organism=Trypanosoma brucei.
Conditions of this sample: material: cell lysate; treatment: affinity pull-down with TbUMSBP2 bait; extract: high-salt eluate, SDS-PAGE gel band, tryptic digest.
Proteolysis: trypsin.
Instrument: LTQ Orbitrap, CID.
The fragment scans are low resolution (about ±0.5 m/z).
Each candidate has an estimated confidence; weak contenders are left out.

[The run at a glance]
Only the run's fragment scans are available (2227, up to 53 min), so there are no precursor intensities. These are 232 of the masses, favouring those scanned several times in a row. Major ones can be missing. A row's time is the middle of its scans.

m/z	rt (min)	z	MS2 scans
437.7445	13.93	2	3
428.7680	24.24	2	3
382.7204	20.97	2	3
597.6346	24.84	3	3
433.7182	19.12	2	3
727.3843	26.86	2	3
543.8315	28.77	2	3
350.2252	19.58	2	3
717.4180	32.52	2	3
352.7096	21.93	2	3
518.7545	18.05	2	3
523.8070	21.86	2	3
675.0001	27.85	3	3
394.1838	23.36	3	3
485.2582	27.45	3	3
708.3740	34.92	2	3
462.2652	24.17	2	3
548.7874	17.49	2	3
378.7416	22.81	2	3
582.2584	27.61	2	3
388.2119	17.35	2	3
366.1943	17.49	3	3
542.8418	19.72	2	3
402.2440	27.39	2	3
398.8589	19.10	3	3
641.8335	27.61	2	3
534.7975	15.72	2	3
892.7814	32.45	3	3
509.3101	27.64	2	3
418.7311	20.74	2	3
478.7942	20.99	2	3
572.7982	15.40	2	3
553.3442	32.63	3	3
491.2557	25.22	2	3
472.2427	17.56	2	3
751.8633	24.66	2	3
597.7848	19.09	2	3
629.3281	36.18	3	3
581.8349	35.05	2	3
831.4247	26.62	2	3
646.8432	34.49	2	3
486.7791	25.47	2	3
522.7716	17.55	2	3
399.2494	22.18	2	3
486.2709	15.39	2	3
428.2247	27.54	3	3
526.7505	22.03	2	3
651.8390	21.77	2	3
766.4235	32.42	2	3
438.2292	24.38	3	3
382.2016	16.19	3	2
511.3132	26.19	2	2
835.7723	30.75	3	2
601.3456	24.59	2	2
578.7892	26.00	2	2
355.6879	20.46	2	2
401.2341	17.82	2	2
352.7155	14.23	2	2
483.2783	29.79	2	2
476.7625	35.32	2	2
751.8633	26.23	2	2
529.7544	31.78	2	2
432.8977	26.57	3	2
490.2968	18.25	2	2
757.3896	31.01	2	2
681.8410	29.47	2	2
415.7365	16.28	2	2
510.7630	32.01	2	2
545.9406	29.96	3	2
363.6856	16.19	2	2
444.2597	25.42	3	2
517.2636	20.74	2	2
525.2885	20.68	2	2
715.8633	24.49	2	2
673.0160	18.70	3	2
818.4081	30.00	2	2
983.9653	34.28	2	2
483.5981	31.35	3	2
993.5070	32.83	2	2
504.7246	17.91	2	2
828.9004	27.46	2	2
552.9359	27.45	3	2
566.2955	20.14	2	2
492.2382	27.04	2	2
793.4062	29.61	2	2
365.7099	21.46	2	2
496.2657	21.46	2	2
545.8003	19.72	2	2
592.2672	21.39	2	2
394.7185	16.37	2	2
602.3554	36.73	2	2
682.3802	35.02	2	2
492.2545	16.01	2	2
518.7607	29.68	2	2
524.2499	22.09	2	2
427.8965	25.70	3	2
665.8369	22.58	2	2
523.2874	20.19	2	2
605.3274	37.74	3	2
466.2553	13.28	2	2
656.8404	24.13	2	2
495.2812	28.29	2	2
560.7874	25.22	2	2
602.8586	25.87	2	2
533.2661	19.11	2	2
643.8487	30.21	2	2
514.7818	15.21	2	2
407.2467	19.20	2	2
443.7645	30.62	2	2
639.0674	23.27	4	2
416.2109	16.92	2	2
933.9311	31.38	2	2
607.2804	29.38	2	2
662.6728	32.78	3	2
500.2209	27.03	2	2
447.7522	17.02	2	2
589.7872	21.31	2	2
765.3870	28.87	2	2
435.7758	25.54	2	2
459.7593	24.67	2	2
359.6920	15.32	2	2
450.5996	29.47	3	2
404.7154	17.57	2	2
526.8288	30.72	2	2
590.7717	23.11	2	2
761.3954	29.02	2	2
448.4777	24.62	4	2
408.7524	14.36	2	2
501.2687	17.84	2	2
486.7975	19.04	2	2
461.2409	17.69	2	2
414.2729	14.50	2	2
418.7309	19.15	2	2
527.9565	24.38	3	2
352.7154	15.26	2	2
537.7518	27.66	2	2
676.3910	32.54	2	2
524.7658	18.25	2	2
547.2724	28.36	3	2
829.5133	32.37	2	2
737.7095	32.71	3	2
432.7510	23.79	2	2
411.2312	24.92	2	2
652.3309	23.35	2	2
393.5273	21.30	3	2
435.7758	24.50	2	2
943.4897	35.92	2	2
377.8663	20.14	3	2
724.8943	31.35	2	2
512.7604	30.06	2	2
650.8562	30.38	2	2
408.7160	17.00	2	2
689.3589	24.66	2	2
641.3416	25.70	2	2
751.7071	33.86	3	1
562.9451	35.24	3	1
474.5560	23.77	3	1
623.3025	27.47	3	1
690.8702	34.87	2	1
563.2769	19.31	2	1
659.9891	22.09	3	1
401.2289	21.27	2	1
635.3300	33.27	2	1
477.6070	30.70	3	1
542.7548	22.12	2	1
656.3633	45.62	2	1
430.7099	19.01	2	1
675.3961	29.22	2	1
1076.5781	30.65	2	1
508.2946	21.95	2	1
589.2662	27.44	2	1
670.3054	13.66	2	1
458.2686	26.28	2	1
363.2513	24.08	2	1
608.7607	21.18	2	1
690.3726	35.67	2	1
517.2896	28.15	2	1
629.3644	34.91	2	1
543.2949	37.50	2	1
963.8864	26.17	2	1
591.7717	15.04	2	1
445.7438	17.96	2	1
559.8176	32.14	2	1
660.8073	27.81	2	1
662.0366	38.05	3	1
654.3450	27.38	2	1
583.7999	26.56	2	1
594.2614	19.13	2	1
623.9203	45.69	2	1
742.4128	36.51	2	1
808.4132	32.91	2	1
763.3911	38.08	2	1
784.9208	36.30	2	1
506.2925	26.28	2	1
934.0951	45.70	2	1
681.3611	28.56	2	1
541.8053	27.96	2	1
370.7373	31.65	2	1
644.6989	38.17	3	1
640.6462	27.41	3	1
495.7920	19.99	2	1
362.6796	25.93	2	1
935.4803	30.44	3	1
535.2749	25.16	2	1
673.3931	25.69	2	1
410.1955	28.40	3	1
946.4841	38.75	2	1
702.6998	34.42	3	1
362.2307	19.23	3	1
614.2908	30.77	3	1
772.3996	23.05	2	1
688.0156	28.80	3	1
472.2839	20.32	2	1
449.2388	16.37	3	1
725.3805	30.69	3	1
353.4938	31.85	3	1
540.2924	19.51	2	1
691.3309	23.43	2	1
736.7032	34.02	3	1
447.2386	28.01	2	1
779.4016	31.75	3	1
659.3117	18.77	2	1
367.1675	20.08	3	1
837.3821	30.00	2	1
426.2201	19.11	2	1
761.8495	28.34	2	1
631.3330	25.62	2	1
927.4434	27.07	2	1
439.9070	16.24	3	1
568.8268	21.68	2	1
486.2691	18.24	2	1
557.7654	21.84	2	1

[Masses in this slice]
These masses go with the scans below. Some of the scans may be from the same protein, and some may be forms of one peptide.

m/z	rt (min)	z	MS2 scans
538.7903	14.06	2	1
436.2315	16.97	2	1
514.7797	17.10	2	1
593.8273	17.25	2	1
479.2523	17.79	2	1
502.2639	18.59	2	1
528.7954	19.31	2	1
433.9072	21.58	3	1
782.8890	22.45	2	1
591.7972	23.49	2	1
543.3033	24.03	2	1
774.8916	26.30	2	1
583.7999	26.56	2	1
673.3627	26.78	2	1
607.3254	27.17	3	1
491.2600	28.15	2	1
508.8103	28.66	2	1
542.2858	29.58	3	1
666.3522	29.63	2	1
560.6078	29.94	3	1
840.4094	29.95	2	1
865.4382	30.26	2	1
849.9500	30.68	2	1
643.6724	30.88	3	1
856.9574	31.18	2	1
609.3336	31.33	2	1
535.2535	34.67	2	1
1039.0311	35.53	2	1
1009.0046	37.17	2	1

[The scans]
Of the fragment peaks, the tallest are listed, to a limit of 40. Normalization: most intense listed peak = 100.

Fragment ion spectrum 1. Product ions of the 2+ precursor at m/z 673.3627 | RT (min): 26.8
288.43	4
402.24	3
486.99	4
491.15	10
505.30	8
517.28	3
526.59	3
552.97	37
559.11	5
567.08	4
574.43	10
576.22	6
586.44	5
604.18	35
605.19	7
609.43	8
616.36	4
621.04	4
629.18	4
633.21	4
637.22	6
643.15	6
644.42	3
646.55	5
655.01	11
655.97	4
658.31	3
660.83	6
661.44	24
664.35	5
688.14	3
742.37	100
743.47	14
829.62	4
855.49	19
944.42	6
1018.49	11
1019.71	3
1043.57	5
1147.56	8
Fragment matches:
402.24 → y3 +VQR
517.28 → y4 +D
742.37 → y7 +GPA
855.49 → y8 +L
1018.49 → y9 +Y
1147.56 → y10 +E
574.43 → y10^2
491.15 → b4
604.18 → b5 +L
661.44 → b6 +G
944.42 → b9 +PAD
1043.57 → b10 +V
586.44 → b5-H2O
664.35 → precursor-H2O^2
605.19 → b5 iso1
743.47 → y7 iso1
ID: VVEYLGPADVQR
Certainty: confident

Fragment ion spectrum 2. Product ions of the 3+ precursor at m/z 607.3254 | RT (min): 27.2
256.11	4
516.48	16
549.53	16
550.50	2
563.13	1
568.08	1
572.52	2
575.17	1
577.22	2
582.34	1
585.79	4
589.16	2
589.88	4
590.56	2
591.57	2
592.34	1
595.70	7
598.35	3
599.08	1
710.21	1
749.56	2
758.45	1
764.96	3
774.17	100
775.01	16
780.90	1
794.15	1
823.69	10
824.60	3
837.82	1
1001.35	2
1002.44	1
Fragment matches:
774.17 → y14^2
516.48 → y14^3
823.69 → y15^2 +V
764.96 → y14-H2O^2
256.11 → b3-H2O
ID: SSVPSEHVETVLLHASK
Certainty: probable

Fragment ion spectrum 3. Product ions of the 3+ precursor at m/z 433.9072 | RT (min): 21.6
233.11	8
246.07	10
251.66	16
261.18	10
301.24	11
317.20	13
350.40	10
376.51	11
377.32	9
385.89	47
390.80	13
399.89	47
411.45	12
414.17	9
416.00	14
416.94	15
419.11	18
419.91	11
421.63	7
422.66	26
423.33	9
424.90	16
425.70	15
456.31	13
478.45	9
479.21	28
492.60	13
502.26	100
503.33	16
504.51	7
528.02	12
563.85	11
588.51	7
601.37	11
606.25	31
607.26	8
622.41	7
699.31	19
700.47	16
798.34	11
Fragment matches:
246.07 → y2 +AR
317.20 → y3 +A
502.26 → y5 +GQ
251.66 → y5^2
601.37 → y6 +V
301.24 → y6^2
422.66 → y8^2 +DQ
479.21 → y9^2 +L
456.31 → b4
699.31 → b6 +DQ
350.40 → b6^2
798.34 → b7 +V
399.89 → b7^2
492.60 → b9^2 +GQ
528.02 → b10^2 +A
390.80 → b7-H2O^2
503.33 → y5 iso1
ID: DKVLDQVGQAAR
Certainty: confident

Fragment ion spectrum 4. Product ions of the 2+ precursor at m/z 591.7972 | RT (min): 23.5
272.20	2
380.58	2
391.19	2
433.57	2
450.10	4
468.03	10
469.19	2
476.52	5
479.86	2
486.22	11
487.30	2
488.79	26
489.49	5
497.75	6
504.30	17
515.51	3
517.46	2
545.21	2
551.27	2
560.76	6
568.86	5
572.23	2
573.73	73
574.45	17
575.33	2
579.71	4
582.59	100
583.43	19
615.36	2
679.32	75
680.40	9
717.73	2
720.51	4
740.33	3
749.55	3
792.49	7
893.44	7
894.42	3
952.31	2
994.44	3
Fragment matches:
679.32 → y5
792.49 → y6 +L
994.44 → y8 +TT
497.75 → y8^2
391.19 → b4
504.30 → b5 +L
488.79 → y8-H2O^2
486.22 → b5-H2O
582.59 → precursor-H2O^2
680.40 → y5 iso1
ID: TSTTLPM(+15.99)YPR
Certainty: confident

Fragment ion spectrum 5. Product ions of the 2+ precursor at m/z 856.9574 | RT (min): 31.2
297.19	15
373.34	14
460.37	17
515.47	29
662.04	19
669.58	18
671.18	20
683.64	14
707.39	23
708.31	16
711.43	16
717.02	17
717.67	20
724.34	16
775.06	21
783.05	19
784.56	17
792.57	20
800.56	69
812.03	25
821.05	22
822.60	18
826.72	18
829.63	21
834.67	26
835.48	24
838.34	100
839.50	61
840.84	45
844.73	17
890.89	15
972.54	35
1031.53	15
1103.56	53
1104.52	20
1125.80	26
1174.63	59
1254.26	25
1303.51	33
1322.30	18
Fragment matches:
373.34 → y3 +ILK
460.37 → y4 +S
1103.56 → y9
1174.63 → y10 +A
1303.51 → y11 +E
800.56 → y14^2 +PAQ
724.34 → b7
972.54 → y8-NH3
707.39 → b7-NH3 or y12-H2O^2
1104.52 → y9 iso1
ID: LPAQEANQC(+71.04)VQSILK
Certainty: likely

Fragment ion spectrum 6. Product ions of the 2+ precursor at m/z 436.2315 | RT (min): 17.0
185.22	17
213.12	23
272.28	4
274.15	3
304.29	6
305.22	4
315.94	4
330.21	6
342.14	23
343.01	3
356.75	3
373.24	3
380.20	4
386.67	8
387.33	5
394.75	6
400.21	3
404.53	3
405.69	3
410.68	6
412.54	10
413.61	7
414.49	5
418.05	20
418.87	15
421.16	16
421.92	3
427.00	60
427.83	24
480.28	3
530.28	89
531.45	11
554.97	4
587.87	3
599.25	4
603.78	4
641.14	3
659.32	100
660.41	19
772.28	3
Fragment matches:
304.29 → y2 +ER
530.28 → y4 +PE
659.32 → y5 +E
330.21 → y5^2
772.28 → y6 +L
213.12 → b2 +VL
342.14 → b3 +E
421.16 → b4-H2O
185.22 → a2
427.00 → precursor-H2O^2
531.45 → y4 iso1
660.41 → y5 iso1
ID: VLEPEER
Certainty: probable

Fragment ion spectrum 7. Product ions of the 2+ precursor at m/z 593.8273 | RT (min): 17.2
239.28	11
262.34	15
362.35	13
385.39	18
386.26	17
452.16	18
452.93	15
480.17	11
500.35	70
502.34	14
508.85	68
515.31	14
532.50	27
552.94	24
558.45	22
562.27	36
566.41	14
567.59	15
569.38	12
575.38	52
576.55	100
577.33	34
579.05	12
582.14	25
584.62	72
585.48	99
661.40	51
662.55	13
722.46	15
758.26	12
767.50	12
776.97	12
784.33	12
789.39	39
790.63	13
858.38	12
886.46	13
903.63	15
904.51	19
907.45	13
Fragment matches:
532.50 → y4
661.40 → y5 +E
789.39 → y6 +K
903.63 → y7 +N
508.85 → y8^2 +L
784.33 → b7
385.39 → y3-H2O
515.31 → y4-NH3
886.46 → y7-NH3
767.50 → b7-NH3
584.62 → precursor-H2O^2
662.55 → y5 iso1
ID: GLLNKEEQQK
Certainty: confident

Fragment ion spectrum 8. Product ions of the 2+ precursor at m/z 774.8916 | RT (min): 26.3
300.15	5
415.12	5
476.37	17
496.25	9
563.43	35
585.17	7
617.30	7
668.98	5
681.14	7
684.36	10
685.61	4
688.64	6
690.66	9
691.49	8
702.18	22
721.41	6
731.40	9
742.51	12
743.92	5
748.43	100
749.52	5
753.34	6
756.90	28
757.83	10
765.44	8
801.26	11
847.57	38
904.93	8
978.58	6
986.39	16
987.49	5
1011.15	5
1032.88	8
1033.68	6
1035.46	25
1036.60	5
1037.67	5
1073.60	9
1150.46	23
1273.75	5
Fragment matches:
476.37 → y4
563.43 → y5 +S
748.43 → y7 +GQ
847.57 → y8 +V
978.58 → y9 +M
1035.46 → y10 +G
1150.46 → y11 +D
300.15 → b3 +VAE
702.18 → b7
801.26 → b8 +V
986.39 → b10 +GQ
1073.60 → b11 +S
1273.75 → b13 +SL
731.40 → y7-NH3
496.25 → b5-H2O
684.36 → b7-H2O
749.52 → y7 iso1
987.49 → b10 iso1
1036.60 → y10 iso1
ID: VAEVDGMVGQSSLTR
Certainty: confident

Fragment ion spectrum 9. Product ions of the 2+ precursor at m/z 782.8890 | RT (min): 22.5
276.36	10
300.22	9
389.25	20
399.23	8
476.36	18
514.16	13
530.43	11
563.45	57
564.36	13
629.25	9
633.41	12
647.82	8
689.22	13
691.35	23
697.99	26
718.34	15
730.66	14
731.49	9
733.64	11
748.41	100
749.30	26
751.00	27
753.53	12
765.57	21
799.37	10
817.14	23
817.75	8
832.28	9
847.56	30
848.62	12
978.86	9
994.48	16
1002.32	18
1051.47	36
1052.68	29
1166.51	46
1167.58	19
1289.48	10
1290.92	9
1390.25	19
Compared with scan 8, this peptide measures about 15.99 Da heavier. Shared peaks include scan 8's b3, y4, y5, y7 and y8. Moved by the same mass: scan 8's b7 to 718.34, b8 to 817.14, b10 to 1002.32, b13 to 1289.48, y9 to 994.48.
Fragment matches:
276.36 → y2 +TR
389.25 → y3 +L
476.36 → y4 +S
563.45 → y5 +S
691.35 → y6 +Q
748.41 → y7 +G
847.56 → y8 +V
994.48 → y9 +M(+15.99)
1051.47 → y10 +G
1166.51 → y11 +D
633.41 → y12^2 +V
697.99 → y13^2 +E
733.64 → y14^2 +A
300.22 → b3 +VAE
399.23 → b4 +V
514.16 → b5 +D
718.34 → b7 +GM(+15.99)
817.14 → b8 +V
1002.32 → b10 +GQ
1289.48 → b13 +SSL
799.37 → b8-H2O
564.36 → y5 iso1
749.30 → y7 iso1
848.62 → y8 iso1
1167.58 → y11 iso1
ID: VAEVDGM(+15.99)VGQSSLTR
Certainty: confident

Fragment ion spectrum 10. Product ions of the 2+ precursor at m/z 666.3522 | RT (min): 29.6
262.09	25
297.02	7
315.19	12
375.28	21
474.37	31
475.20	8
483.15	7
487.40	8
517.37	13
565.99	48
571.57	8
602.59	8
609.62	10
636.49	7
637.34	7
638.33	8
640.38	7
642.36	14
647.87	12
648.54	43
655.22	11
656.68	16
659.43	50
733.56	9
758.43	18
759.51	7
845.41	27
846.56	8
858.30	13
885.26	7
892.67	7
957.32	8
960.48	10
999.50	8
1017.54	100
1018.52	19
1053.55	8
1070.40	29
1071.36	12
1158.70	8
Fragment matches:
262.09 → y2 +SR
375.28 → y3 +L
474.37 → y4 +V
602.59 → y5 +Q
659.43 → y6 +G
758.43 → y7 +V
845.41 → y8 +S
960.48 → y9 +D
1017.54 → y10 +G
565.99 → y11^2 +I
609.62 → y12^2 +S
315.19 → b3 +NSI
487.40 → b5 +GD
858.30 → b9
957.32 → b10 +V
1070.40 → b11 +L
642.36 → y6-NH3
999.50 → y10-H2O
297.02 → b3-H2O
655.22 → b7-H2O
1053.55 → b11-NH3
475.20 → y4 iso1
759.51 → y7 iso1
846.56 → y8 iso1
1018.52 → y10 iso1
1071.36 → b11 iso1
ID: NSIGDSVGQVLSR
Certainty: confident

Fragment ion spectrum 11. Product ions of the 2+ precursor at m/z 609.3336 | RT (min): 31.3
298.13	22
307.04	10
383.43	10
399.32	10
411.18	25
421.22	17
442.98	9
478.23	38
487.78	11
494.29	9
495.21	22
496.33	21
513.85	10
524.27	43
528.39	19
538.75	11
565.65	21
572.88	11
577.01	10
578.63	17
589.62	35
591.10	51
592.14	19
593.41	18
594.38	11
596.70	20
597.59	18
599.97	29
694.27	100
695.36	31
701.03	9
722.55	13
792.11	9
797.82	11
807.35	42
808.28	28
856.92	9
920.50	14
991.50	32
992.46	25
Fragment matches:
307.04 → y2 +C(+57.02)K
421.22 → y3 +N
478.23 → y4 +G
694.27 → y6 +SE
807.35 → y7 +L
920.50 → y8 +L
991.50 → y9 +A
298.13 → b3 +LLA
411.18 → b4 +L
524.27 → b5 +L
593.41 → b6-H2O
695.36 → y6 iso1
808.28 → y7 iso1
992.46 → y9 iso1
ID: LLALLSEGNC(+57.02)K
Certainty: confident

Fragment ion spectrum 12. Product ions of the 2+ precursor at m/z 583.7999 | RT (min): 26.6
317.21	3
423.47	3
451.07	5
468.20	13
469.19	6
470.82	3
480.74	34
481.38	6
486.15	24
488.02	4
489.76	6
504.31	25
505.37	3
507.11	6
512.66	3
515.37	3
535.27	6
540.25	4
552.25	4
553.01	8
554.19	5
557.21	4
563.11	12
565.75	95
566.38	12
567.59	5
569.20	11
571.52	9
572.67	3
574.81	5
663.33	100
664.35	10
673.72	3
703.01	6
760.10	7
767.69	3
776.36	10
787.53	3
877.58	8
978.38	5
Compared with scan 4, this peptide measures about 15.99 Da lighter. Recurring here: that scan's b5. Shifted by that mass, divided by the ion's charge: scan 4's y5 to 663.33, y6 to 776.36, y8 to 978.38, y8^2 to 489.76.
Fragment matches:
566.38 → y4
663.33 → y5 +P
776.36 → y6 +L
877.58 → y7 +T
978.38 → y8 +T
489.76 → y8^2
504.31 → b5
480.74 → y8-H2O^2
486.15 → b5-H2O
574.81 → precursor-H2O^2
505.37 → b5 iso1
664.35 → y5 iso1
ID: TSTTLPMYPR
Certainty: confident

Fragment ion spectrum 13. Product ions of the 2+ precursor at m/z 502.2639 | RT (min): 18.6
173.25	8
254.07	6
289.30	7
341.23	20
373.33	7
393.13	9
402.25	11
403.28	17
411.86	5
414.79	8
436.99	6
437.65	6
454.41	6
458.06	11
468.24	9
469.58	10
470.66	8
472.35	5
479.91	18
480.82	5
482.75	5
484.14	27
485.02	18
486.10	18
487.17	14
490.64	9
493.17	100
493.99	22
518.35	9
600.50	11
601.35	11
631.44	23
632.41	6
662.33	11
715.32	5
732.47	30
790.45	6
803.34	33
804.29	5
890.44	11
Fragment matches:
289.30 → y3 +GGR
403.28 → y4 +N
518.35 → y5 +D
631.44 → y6 +L
732.47 → y7 +T
803.34 → y8 +A
402.25 → y8^2
890.44 → y9 +S
373.33 → b4
486.10 → b5 +L
601.35 → b6 +D
254.07 → b3-H2O
468.24 → b5-H2O
173.25 → a2
493.17 → precursor-H2O^2
632.41 → y6 iso1
804.29 → y8 iso1
ID: ISATLDNGGR
Certainty: confident

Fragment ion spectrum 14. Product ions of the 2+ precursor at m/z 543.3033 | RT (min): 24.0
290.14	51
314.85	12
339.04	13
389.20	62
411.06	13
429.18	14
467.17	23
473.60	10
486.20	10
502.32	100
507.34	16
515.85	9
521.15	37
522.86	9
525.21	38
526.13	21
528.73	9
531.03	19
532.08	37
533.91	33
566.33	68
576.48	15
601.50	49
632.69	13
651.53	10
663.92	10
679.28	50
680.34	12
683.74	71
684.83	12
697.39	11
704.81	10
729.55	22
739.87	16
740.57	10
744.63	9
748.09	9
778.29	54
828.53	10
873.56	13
Fragment matches:
290.14 → y2 +DR
389.20 → y3 +V
502.32 → y4 +L
601.50 → y5 +V
729.55 → y6 +Q
828.53 → y7 +V
697.39 → b6
467.17 → b4-H2O
566.33 → b5-H2O
ID: EQVQVLVDR
Certainty: confident

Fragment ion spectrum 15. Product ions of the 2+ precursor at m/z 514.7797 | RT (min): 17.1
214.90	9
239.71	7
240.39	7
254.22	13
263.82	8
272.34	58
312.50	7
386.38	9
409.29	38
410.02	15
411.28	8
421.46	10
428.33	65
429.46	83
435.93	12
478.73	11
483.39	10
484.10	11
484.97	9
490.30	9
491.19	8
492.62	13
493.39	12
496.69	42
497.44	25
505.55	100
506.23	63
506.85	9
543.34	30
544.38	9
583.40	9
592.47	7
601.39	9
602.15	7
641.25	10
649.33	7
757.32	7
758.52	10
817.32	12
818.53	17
Fragment matches:
428.33 → y3 +RPR
543.34 → y4 +D
386.38 → y6^2 +ID
435.93 → y7^2 +V
601.39 → b6
757.32 → b7 +R
254.22 → y2-H2O
411.28 → y3-NH3
641.25 → y5-NH3
240.39 → b3-H2O
583.40 → b6-H2O
272.34 → y2 or y4^2
505.55 → precursor-H2O^2
544.38 → y4 iso1
ID: GTVIDDRPR
Certainty: confident

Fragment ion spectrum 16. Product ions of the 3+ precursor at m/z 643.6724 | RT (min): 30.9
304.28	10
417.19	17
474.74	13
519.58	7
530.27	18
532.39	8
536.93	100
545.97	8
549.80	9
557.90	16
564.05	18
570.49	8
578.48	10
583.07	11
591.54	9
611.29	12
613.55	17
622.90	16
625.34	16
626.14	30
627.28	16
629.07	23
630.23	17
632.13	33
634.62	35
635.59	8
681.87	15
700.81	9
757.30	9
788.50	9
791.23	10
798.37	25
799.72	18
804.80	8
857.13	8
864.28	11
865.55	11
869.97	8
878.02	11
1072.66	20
Fragment matches:
304.28 → y2 +ER
417.19 → y3 +L
530.27 → y4 +L
622.90 → y10^2
865.55 → y14^2
798.37 → b7
700.81 → b12^2
757.30 → b13^2 +L
878.02 → b15^2 +LE
ID: AKLENEISEQEQLLER
Certainty: probable

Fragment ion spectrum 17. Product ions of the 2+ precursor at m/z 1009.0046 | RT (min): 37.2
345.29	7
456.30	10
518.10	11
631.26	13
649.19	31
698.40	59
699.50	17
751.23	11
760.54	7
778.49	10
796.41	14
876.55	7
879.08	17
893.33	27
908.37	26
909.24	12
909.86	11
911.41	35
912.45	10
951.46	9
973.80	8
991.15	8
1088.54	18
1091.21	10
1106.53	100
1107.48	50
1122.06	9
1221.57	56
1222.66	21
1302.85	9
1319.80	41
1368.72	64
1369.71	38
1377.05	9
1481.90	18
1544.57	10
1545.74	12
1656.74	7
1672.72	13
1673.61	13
Fragment matches:
345.29 → y3 +PTK
698.40 → y6 +PQQ
908.37 → y8 +PL
1106.53 → y10 +PT
1221.57 → y11 +D
1368.72 → y12 +F
1481.90 → y13 +I
649.19 → b6
796.41 → b7 +F
911.41 → b8 +D
1319.80 → b12
1544.57 → b14 +PQ
1672.72 → b15 +Q
456.30 → y4-NH3
1088.54 → y10-H2O
518.10 → b5-H2O
631.26 → b6-H2O
778.49 → b7-H2O
893.33 → b8-H2O
699.50 → y6 iso1
909.24 → y8 iso1
912.45 → b8 iso1
1107.48 → y10 iso1
1222.66 → y11 iso1
1369.71 → y12 iso1
1545.74 → b14 iso1
1673.61 → b15 iso1
ID: SGEFDIFDPTPLPQQPTK
Certainty: probable

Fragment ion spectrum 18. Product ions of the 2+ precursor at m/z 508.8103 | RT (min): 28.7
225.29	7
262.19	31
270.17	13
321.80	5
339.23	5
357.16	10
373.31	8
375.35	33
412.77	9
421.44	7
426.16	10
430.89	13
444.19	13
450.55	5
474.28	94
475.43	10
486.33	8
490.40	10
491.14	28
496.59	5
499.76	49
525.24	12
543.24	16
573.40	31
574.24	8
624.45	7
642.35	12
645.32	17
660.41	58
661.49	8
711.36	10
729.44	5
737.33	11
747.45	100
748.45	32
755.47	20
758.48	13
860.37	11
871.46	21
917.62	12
Fragment matches:
262.19 → y2 +SR
375.35 → y3 +L
474.28 → y4 +V
573.40 → y5 +V
660.41 → y6 +S
747.45 → y7 +S
430.89 → y8^2 +I
917.62 → y9 +G
270.17 → b3 +VGI
357.16 → b4 +S
444.19 → b5 +S
543.24 → b6 +V
642.35 → b7 +V
755.47 → b8 +L
729.44 → y7-H2O
339.23 → b4-H2O
426.16 → b5-H2O
525.24 → b6-H2O
624.45 → b7-H2O
499.76 → precursor-H2O^2
475.43 → y4 iso1
574.24 → y5 iso1
661.49 → y6 iso1
748.45 → y7 iso1
ID: VGISSVVLSR
Certainty: confident

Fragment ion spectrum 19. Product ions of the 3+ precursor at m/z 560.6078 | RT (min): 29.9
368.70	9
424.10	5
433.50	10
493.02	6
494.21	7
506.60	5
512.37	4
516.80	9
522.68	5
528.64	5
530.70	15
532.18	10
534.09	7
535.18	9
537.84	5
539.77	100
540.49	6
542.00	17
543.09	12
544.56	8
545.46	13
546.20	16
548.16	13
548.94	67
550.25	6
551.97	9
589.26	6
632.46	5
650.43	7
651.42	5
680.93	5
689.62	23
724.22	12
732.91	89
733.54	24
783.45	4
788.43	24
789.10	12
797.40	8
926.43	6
Fragment matches:
494.21 → y4
650.43 → y6 +GV
797.40 → y7 +F
926.43 → y8 +E
532.18 → y9^2 +H
689.62 → y12^2 +NSL
732.91 → y13^2 +S
783.45 → y14^2 +T
544.56 → b10^2
368.70 → b7-H2O^2
535.18 → b10-H2O^2
ID: NTSNSLHEFGVAFEK
Certainty: confident

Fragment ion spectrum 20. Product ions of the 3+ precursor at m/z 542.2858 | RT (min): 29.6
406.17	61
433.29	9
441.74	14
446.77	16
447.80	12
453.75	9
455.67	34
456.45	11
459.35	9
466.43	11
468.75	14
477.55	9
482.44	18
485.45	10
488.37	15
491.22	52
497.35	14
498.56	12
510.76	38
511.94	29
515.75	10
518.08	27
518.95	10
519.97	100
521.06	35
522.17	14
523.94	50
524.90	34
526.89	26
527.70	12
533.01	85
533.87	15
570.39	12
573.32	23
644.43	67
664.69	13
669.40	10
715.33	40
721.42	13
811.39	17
Fragment matches:
573.32 → y5
644.43 → y6 +A
715.33 → y7 +A
811.39 → b7
406.17 → b7^2
455.67 → b8^2 +V
491.22 → b9^2 +A
526.89 → b10^2 +A
570.39 → b11^2 +S
ID: M(+15.99)AEHNPDVAASLILK
Certainty: probable

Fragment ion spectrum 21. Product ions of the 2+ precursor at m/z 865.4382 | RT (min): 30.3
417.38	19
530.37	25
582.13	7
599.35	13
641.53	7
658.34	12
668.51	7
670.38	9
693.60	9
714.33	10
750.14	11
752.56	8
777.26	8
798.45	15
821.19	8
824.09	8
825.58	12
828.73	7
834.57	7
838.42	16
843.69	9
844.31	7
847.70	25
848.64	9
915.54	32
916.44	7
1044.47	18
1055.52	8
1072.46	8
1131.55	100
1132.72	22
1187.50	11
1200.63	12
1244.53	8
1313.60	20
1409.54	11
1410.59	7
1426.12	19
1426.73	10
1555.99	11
Against scan 16, the neutral mass is about 199.13 Da lighter. The peaks in common include that scan's y3 and y4. Shifted by that mass: that scan's b7 to 599.35 (b5 here).
Fragment matches:
417.38 → y3 +LER
530.37 → y4 +L
915.54 → y7 +QEQ
1044.47 → y8 +E
1131.55 → y9 +S
1244.53 → y10 +I
599.35 → b5
1072.46 → b9
1200.63 → b10 +Q
1313.60 → b11 +L
1426.73 → b12 +L
1555.99 → b13 +E
641.53 → y5-NH3
582.13 → b5-NH3
668.51 → b6-H2O
798.45 → b7-NH3
1055.52 → b9-NH3
658.34 → y5 or a6
916.44 → y7 iso1
1132.72 → y9 iso1
ID: LENEISEQEQLLER
Certainty: confident

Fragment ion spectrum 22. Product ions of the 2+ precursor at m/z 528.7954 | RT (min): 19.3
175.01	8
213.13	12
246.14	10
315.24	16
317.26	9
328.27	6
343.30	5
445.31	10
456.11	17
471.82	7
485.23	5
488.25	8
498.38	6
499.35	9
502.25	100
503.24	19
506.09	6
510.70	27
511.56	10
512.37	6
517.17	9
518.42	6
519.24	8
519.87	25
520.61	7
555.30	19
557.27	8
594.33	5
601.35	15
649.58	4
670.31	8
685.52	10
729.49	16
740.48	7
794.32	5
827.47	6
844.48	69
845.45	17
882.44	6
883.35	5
Relative to scan 3, this peptide measures about 243.12 Da lighter. The peaks in common include scan 3's y2, y3, y5 and y6. Moved by the same mass: that scan's b4 to 213.13 (b2 here), b6 to 456.11 (b4 here), b7 to 555.30 (b5 here).
Fragment matches:
175.01 → y1 +R
246.14 → y2 +A
317.26 → y3 +A
445.31 → y4 +Q
502.25 → y5 +G
601.35 → y6 +V
729.49 → y7 +Q
844.48 → y8 +D
213.13 → b2 +VL
328.27 → b3 +D
456.11 → b4 +Q
555.30 → b5 +V
740.48 → b7 +GQ
882.44 → b9 +AA
485.23 → y5-NH3
827.47 → y8-NH3
594.33 → b6-H2O
794.32 → b8-NH3
519.87 → precursor-H2O^2
503.24 → y5 iso1
845.45 → y8 iso1
ID: VLDQVGQAAR
Certainty: confident

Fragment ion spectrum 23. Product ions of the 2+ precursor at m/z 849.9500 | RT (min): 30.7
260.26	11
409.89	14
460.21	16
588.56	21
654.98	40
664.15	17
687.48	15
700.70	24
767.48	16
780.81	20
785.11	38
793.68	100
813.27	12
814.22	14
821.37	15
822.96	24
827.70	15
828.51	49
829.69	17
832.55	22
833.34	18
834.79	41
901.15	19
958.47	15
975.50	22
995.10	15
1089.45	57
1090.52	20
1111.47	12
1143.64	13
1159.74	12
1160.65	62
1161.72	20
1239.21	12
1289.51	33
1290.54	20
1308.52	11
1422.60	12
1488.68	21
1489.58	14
Fragment matches:
260.26 → y2 +LK
460.21 → y4 +SI
588.56 → y5 +Q
687.48 → y6 +V
975.50 → y8 +QC(+57.02)
1089.45 → y9 +N
1160.65 → y10 +A
1289.51 → y11 +E
1488.68 → y13 +AQ
793.68 → y14^2 +P
1111.47 → b10
958.47 → y8-NH3
1308.52 → b12-H2O
1422.60 → b13-NH3
1090.52 → y9 iso1
1161.72 → y10 iso1
1290.54 → y11 iso1
1489.58 → y13 iso1
ID: LPAQEANQC(+57.02)VQSILK
Certainty: confident

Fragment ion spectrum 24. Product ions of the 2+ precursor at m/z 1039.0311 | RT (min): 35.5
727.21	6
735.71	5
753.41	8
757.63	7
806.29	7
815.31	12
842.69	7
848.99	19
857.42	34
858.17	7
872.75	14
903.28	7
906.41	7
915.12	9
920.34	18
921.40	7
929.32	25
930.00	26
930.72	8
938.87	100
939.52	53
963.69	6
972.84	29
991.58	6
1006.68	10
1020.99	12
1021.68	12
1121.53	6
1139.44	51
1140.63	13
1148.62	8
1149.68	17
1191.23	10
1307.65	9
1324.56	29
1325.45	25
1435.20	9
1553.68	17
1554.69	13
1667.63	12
Fragment matches:
727.21 → y6
929.32 → y8 +SD
1139.44 → y10 +PI
1324.56 → y12 +GQ
1553.68 → y14 +TQ
938.87 → y17^2 +PLL
753.41 → b7
1148.62 → b11
857.42 → b16^2
915.12 → b17^2 +D
1121.53 → y10-H2O
930.00 → y17-H2O^2
1140.63 → y10 iso1
1325.45 → y12 iso1
1554.69 → y14 iso1
ID: LSPLLTQGQPISDHLIDDD
Certainty: confident

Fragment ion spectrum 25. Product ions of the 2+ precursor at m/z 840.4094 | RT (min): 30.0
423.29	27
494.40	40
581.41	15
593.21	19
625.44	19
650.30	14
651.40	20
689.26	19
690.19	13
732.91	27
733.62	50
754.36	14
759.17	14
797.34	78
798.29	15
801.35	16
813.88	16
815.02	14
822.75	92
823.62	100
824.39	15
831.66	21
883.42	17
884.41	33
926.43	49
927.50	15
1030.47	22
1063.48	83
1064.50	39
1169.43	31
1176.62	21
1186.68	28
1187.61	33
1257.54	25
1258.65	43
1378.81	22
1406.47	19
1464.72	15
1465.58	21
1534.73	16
The same neutral mass as scan 19, in a different charge state and at about the same time. Shared peaks include scan 19's y4, y6, y7, y8, y12^2 and y13^2.
Fragment matches:
423.29 → y3 +FEK
494.40 → y4 +A
593.21 → y5 +V
650.30 → y6 +G
797.34 → y7 +F
926.43 → y8 +E
1063.48 → y9 +H
1176.62 → y10 +L
689.26 → y12^2 +NS
1464.72 → y13 +S
732.91 → y13^2
754.36 → b7
883.42 → b8 +E
1030.47 → b9 +F
1186.68 → b11 +GV
1257.54 → b12 +A
1169.43 → b11-NH3
831.66 → precursor-H2O^2
798.29 → y7 iso1
927.50 → y8 iso1
1064.50 → y9 iso1
ID: NTSNSLHEFGVAFEK
Certainty: confident

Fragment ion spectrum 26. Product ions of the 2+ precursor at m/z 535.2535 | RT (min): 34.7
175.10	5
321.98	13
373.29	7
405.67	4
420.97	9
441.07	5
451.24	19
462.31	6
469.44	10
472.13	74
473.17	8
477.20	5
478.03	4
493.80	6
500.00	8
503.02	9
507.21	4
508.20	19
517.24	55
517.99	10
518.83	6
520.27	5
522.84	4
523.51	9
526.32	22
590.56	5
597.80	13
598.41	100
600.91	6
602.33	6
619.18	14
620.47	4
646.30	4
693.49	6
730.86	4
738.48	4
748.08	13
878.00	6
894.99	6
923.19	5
Fragment matches:
175.10 → y1 +R
321.98 → y2 +F
451.24 → y3 +E
598.41 → y4 +F
472.13 → b4
619.18 → b5 +F
748.08 → b6 +E
526.32 → precursor-H2O^2
473.17 → b4 iso1
ID: (+42.01)-SENVFEFR
Certainty: confident

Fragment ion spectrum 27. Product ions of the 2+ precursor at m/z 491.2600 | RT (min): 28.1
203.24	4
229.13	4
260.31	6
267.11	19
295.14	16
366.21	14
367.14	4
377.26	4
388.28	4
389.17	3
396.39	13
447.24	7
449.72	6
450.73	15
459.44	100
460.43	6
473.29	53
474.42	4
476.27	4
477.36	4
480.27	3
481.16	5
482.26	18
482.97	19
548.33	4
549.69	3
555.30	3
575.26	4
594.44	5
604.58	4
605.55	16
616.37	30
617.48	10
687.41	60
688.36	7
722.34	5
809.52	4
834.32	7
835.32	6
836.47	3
Fragment matches:
260.31 → y2 +IK
388.28 → y3 +Q
616.37 → y5 +DL
687.41 → y6 +A
295.14 → b2 +M(+15.99)F
366.21 → b3 +A
481.16 → b4 +D
722.34 → b6 +LQ
267.11 → a2
482.26 → precursor-H2O^2
367.14 → b3 iso1
617.48 → y5 iso1
688.36 → y6 iso1
ID: M(+15.99)FADLQIK
Certainty: confident

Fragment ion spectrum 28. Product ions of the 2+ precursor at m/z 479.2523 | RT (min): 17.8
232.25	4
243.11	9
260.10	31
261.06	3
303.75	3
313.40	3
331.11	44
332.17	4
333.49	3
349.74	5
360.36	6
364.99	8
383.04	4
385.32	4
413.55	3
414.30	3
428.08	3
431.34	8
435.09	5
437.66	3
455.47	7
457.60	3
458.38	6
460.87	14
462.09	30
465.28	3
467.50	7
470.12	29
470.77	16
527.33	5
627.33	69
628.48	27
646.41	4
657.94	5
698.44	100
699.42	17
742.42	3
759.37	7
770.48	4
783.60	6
Fragment matches:
360.36 → y4
431.34 → y5 +A
627.33 → y7 +PV
698.44 → y8 +A
260.10 → b2 +MQ
331.11 → b3 +A
527.33 → b5 +PV
783.60 → b9
243.11 → b2-NH3
470.12 → precursor-H2O^2
628.48 → y7 iso1
699.42 → y8 iso1
ID: MQAPVAGAGR
Certainty: confident

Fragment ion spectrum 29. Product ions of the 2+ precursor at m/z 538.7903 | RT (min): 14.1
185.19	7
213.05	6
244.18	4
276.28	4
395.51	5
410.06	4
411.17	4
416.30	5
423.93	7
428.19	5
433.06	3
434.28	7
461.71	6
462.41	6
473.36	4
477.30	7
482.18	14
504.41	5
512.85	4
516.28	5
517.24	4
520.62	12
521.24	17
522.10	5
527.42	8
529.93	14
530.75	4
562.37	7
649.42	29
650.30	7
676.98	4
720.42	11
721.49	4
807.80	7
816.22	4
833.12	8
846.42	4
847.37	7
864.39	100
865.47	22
Fragment matches:
276.28 → y2 +TR
434.28 → y4 +SA
562.37 → y5 +Q
649.42 → y6 +S
720.42 → y7 +A
864.39 → y9 +GS
482.18 → y10^2 +V
428.19 → b5
416.30 → y4-H2O
846.42 → y9-H2O
847.37 → y9-NH3
185.19 → a2
529.93 → precursor-H2O^2
650.30 → y6 iso1
721.49 → y7 iso1
865.47 → y9 iso1
ID: IVGSASQSATR
Certainty: confident

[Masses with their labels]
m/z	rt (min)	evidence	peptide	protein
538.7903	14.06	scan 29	IVGSASQSATR	Phosphoinositide-binding protein, putative (Q38D86)
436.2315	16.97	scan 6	VLEPEER	Phosphoinositide-binding protein, putative (Q38D86)
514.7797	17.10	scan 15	GTVIDDRPR	Flagellum targeting protein kharon1 (Q38A80)
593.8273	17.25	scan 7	GLLNKEEQQK	Tb08.26N11.430
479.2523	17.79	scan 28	MQAPVAGAGR	Phosphoinositide-binding protein, putative (Q38D86)
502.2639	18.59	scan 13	ISATLDNGGR	Tb08.26N11.430
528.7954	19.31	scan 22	VLDQVGQAAR	Phosphoinositide-binding protein, putative (Q38D86)
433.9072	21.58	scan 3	DKVLDQVGQAAR	Phosphoinositide-binding protein, putative (Q38D86)
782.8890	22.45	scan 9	VAEVDGM(+15.99)VGQSSLTR	Phosphoinositide-binding protein, putative (Q38D86)
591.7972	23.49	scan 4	TSTTLPM(+15.99)YPR	Phosphoinositide-binding protein, putative (Q38D86)
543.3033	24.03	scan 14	EQVQVLVDR	Phosphoinositide-binding protein, putative (Q38D86)
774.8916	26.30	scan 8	VAEVDGMVGQSSLTR	Phosphoinositide-binding protein, putative (Q38D86)
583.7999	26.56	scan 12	TSTTLPMYPR	Phosphoinositide-binding protein, putative (Q38D86)
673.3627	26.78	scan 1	VVEYLGPADVQR	Tb08.26N11.430
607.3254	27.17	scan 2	SSVPSEHVETVLLHASK	Tb08.26N11.430
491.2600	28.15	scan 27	M(+15.99)FADLQIK	Phosphoinositide-binding protein, putative (Q38D86)
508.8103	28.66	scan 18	VGISSVVLSR	Tb08.26N11.430
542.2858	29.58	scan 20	M(+15.99)AEHNPDVAASLILK	Tb08.26N11.430
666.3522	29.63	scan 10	NSIGDSVGQVLSR	Phosphoinositide-binding protein, putative (Q38D86)
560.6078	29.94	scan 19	NTSNSLHEFGVAFEK	Phosphoinositide-binding protein, putative (Q38D86)
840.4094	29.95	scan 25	NTSNSLHEFGVAFEK	Phosphoinositide-binding protein, putative (Q38D86)
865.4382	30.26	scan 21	LENEISEQEQLLER	Phosphoinositide-binding protein, putative (Q38D86)
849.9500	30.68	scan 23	LPAQEANQC(+57.02)VQSILK	Tb08.26N11.430
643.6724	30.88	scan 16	AKLENEISEQEQLLER	Phosphoinositide-binding protein, putative (Q38D86)
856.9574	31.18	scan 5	LPAQEANQC(+71.04)VQSILK (uncertain)	Tb08.26N11.430, if the peptide is right
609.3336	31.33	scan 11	LLALLSEGNC(+57.02)K	Tb08.26N11.430
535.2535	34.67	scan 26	(+42.01)-SENVFEFR	Phosphoinositide-binding protein, putative (Q38D86)
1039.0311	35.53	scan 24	LSPLLTQGQPISDHLIDDD	Phosphoinositide-binding protein, putative (Q38D86)
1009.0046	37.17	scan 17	SGEFDIFDPTPLPQQPTK	Flagellum targeting protein kharon1 (Q38A80)

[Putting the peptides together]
- Scans 1, 2, 7, 11, 13, 18, 20 and 23: 8 peptides of CCR4-NOT transcription complex subunit 11 (Tb08.26N11.430, Q581Y6). These scans cover residues 2-24, 204-213, 272-281 and 295-351 of its 434 residues. Scan 5 may belong here too.
- Scans 3, 4, 6, 8, 9, 10, 12, 14, 16, 19, 21, 22, 24, 25, 26, 27, 28 and 29: 15 peptides of Phosphoinositide-binding protein, putative (Tb09.211.4240, Q38D86). These scans cover residues 2-16, 33-42, 85-95, 138-147, 151-163, 211-219, 222-251, 321-332, 334-349, 382-389 and 401-419 of its 419 residues.
- Scans 15 and 17: 2 peptides of Flagellum targeting protein kharon1 (Tb10.6k15.1500, Q38A80). These scans cover residues 208-216 and 309-326 of its 411 residues.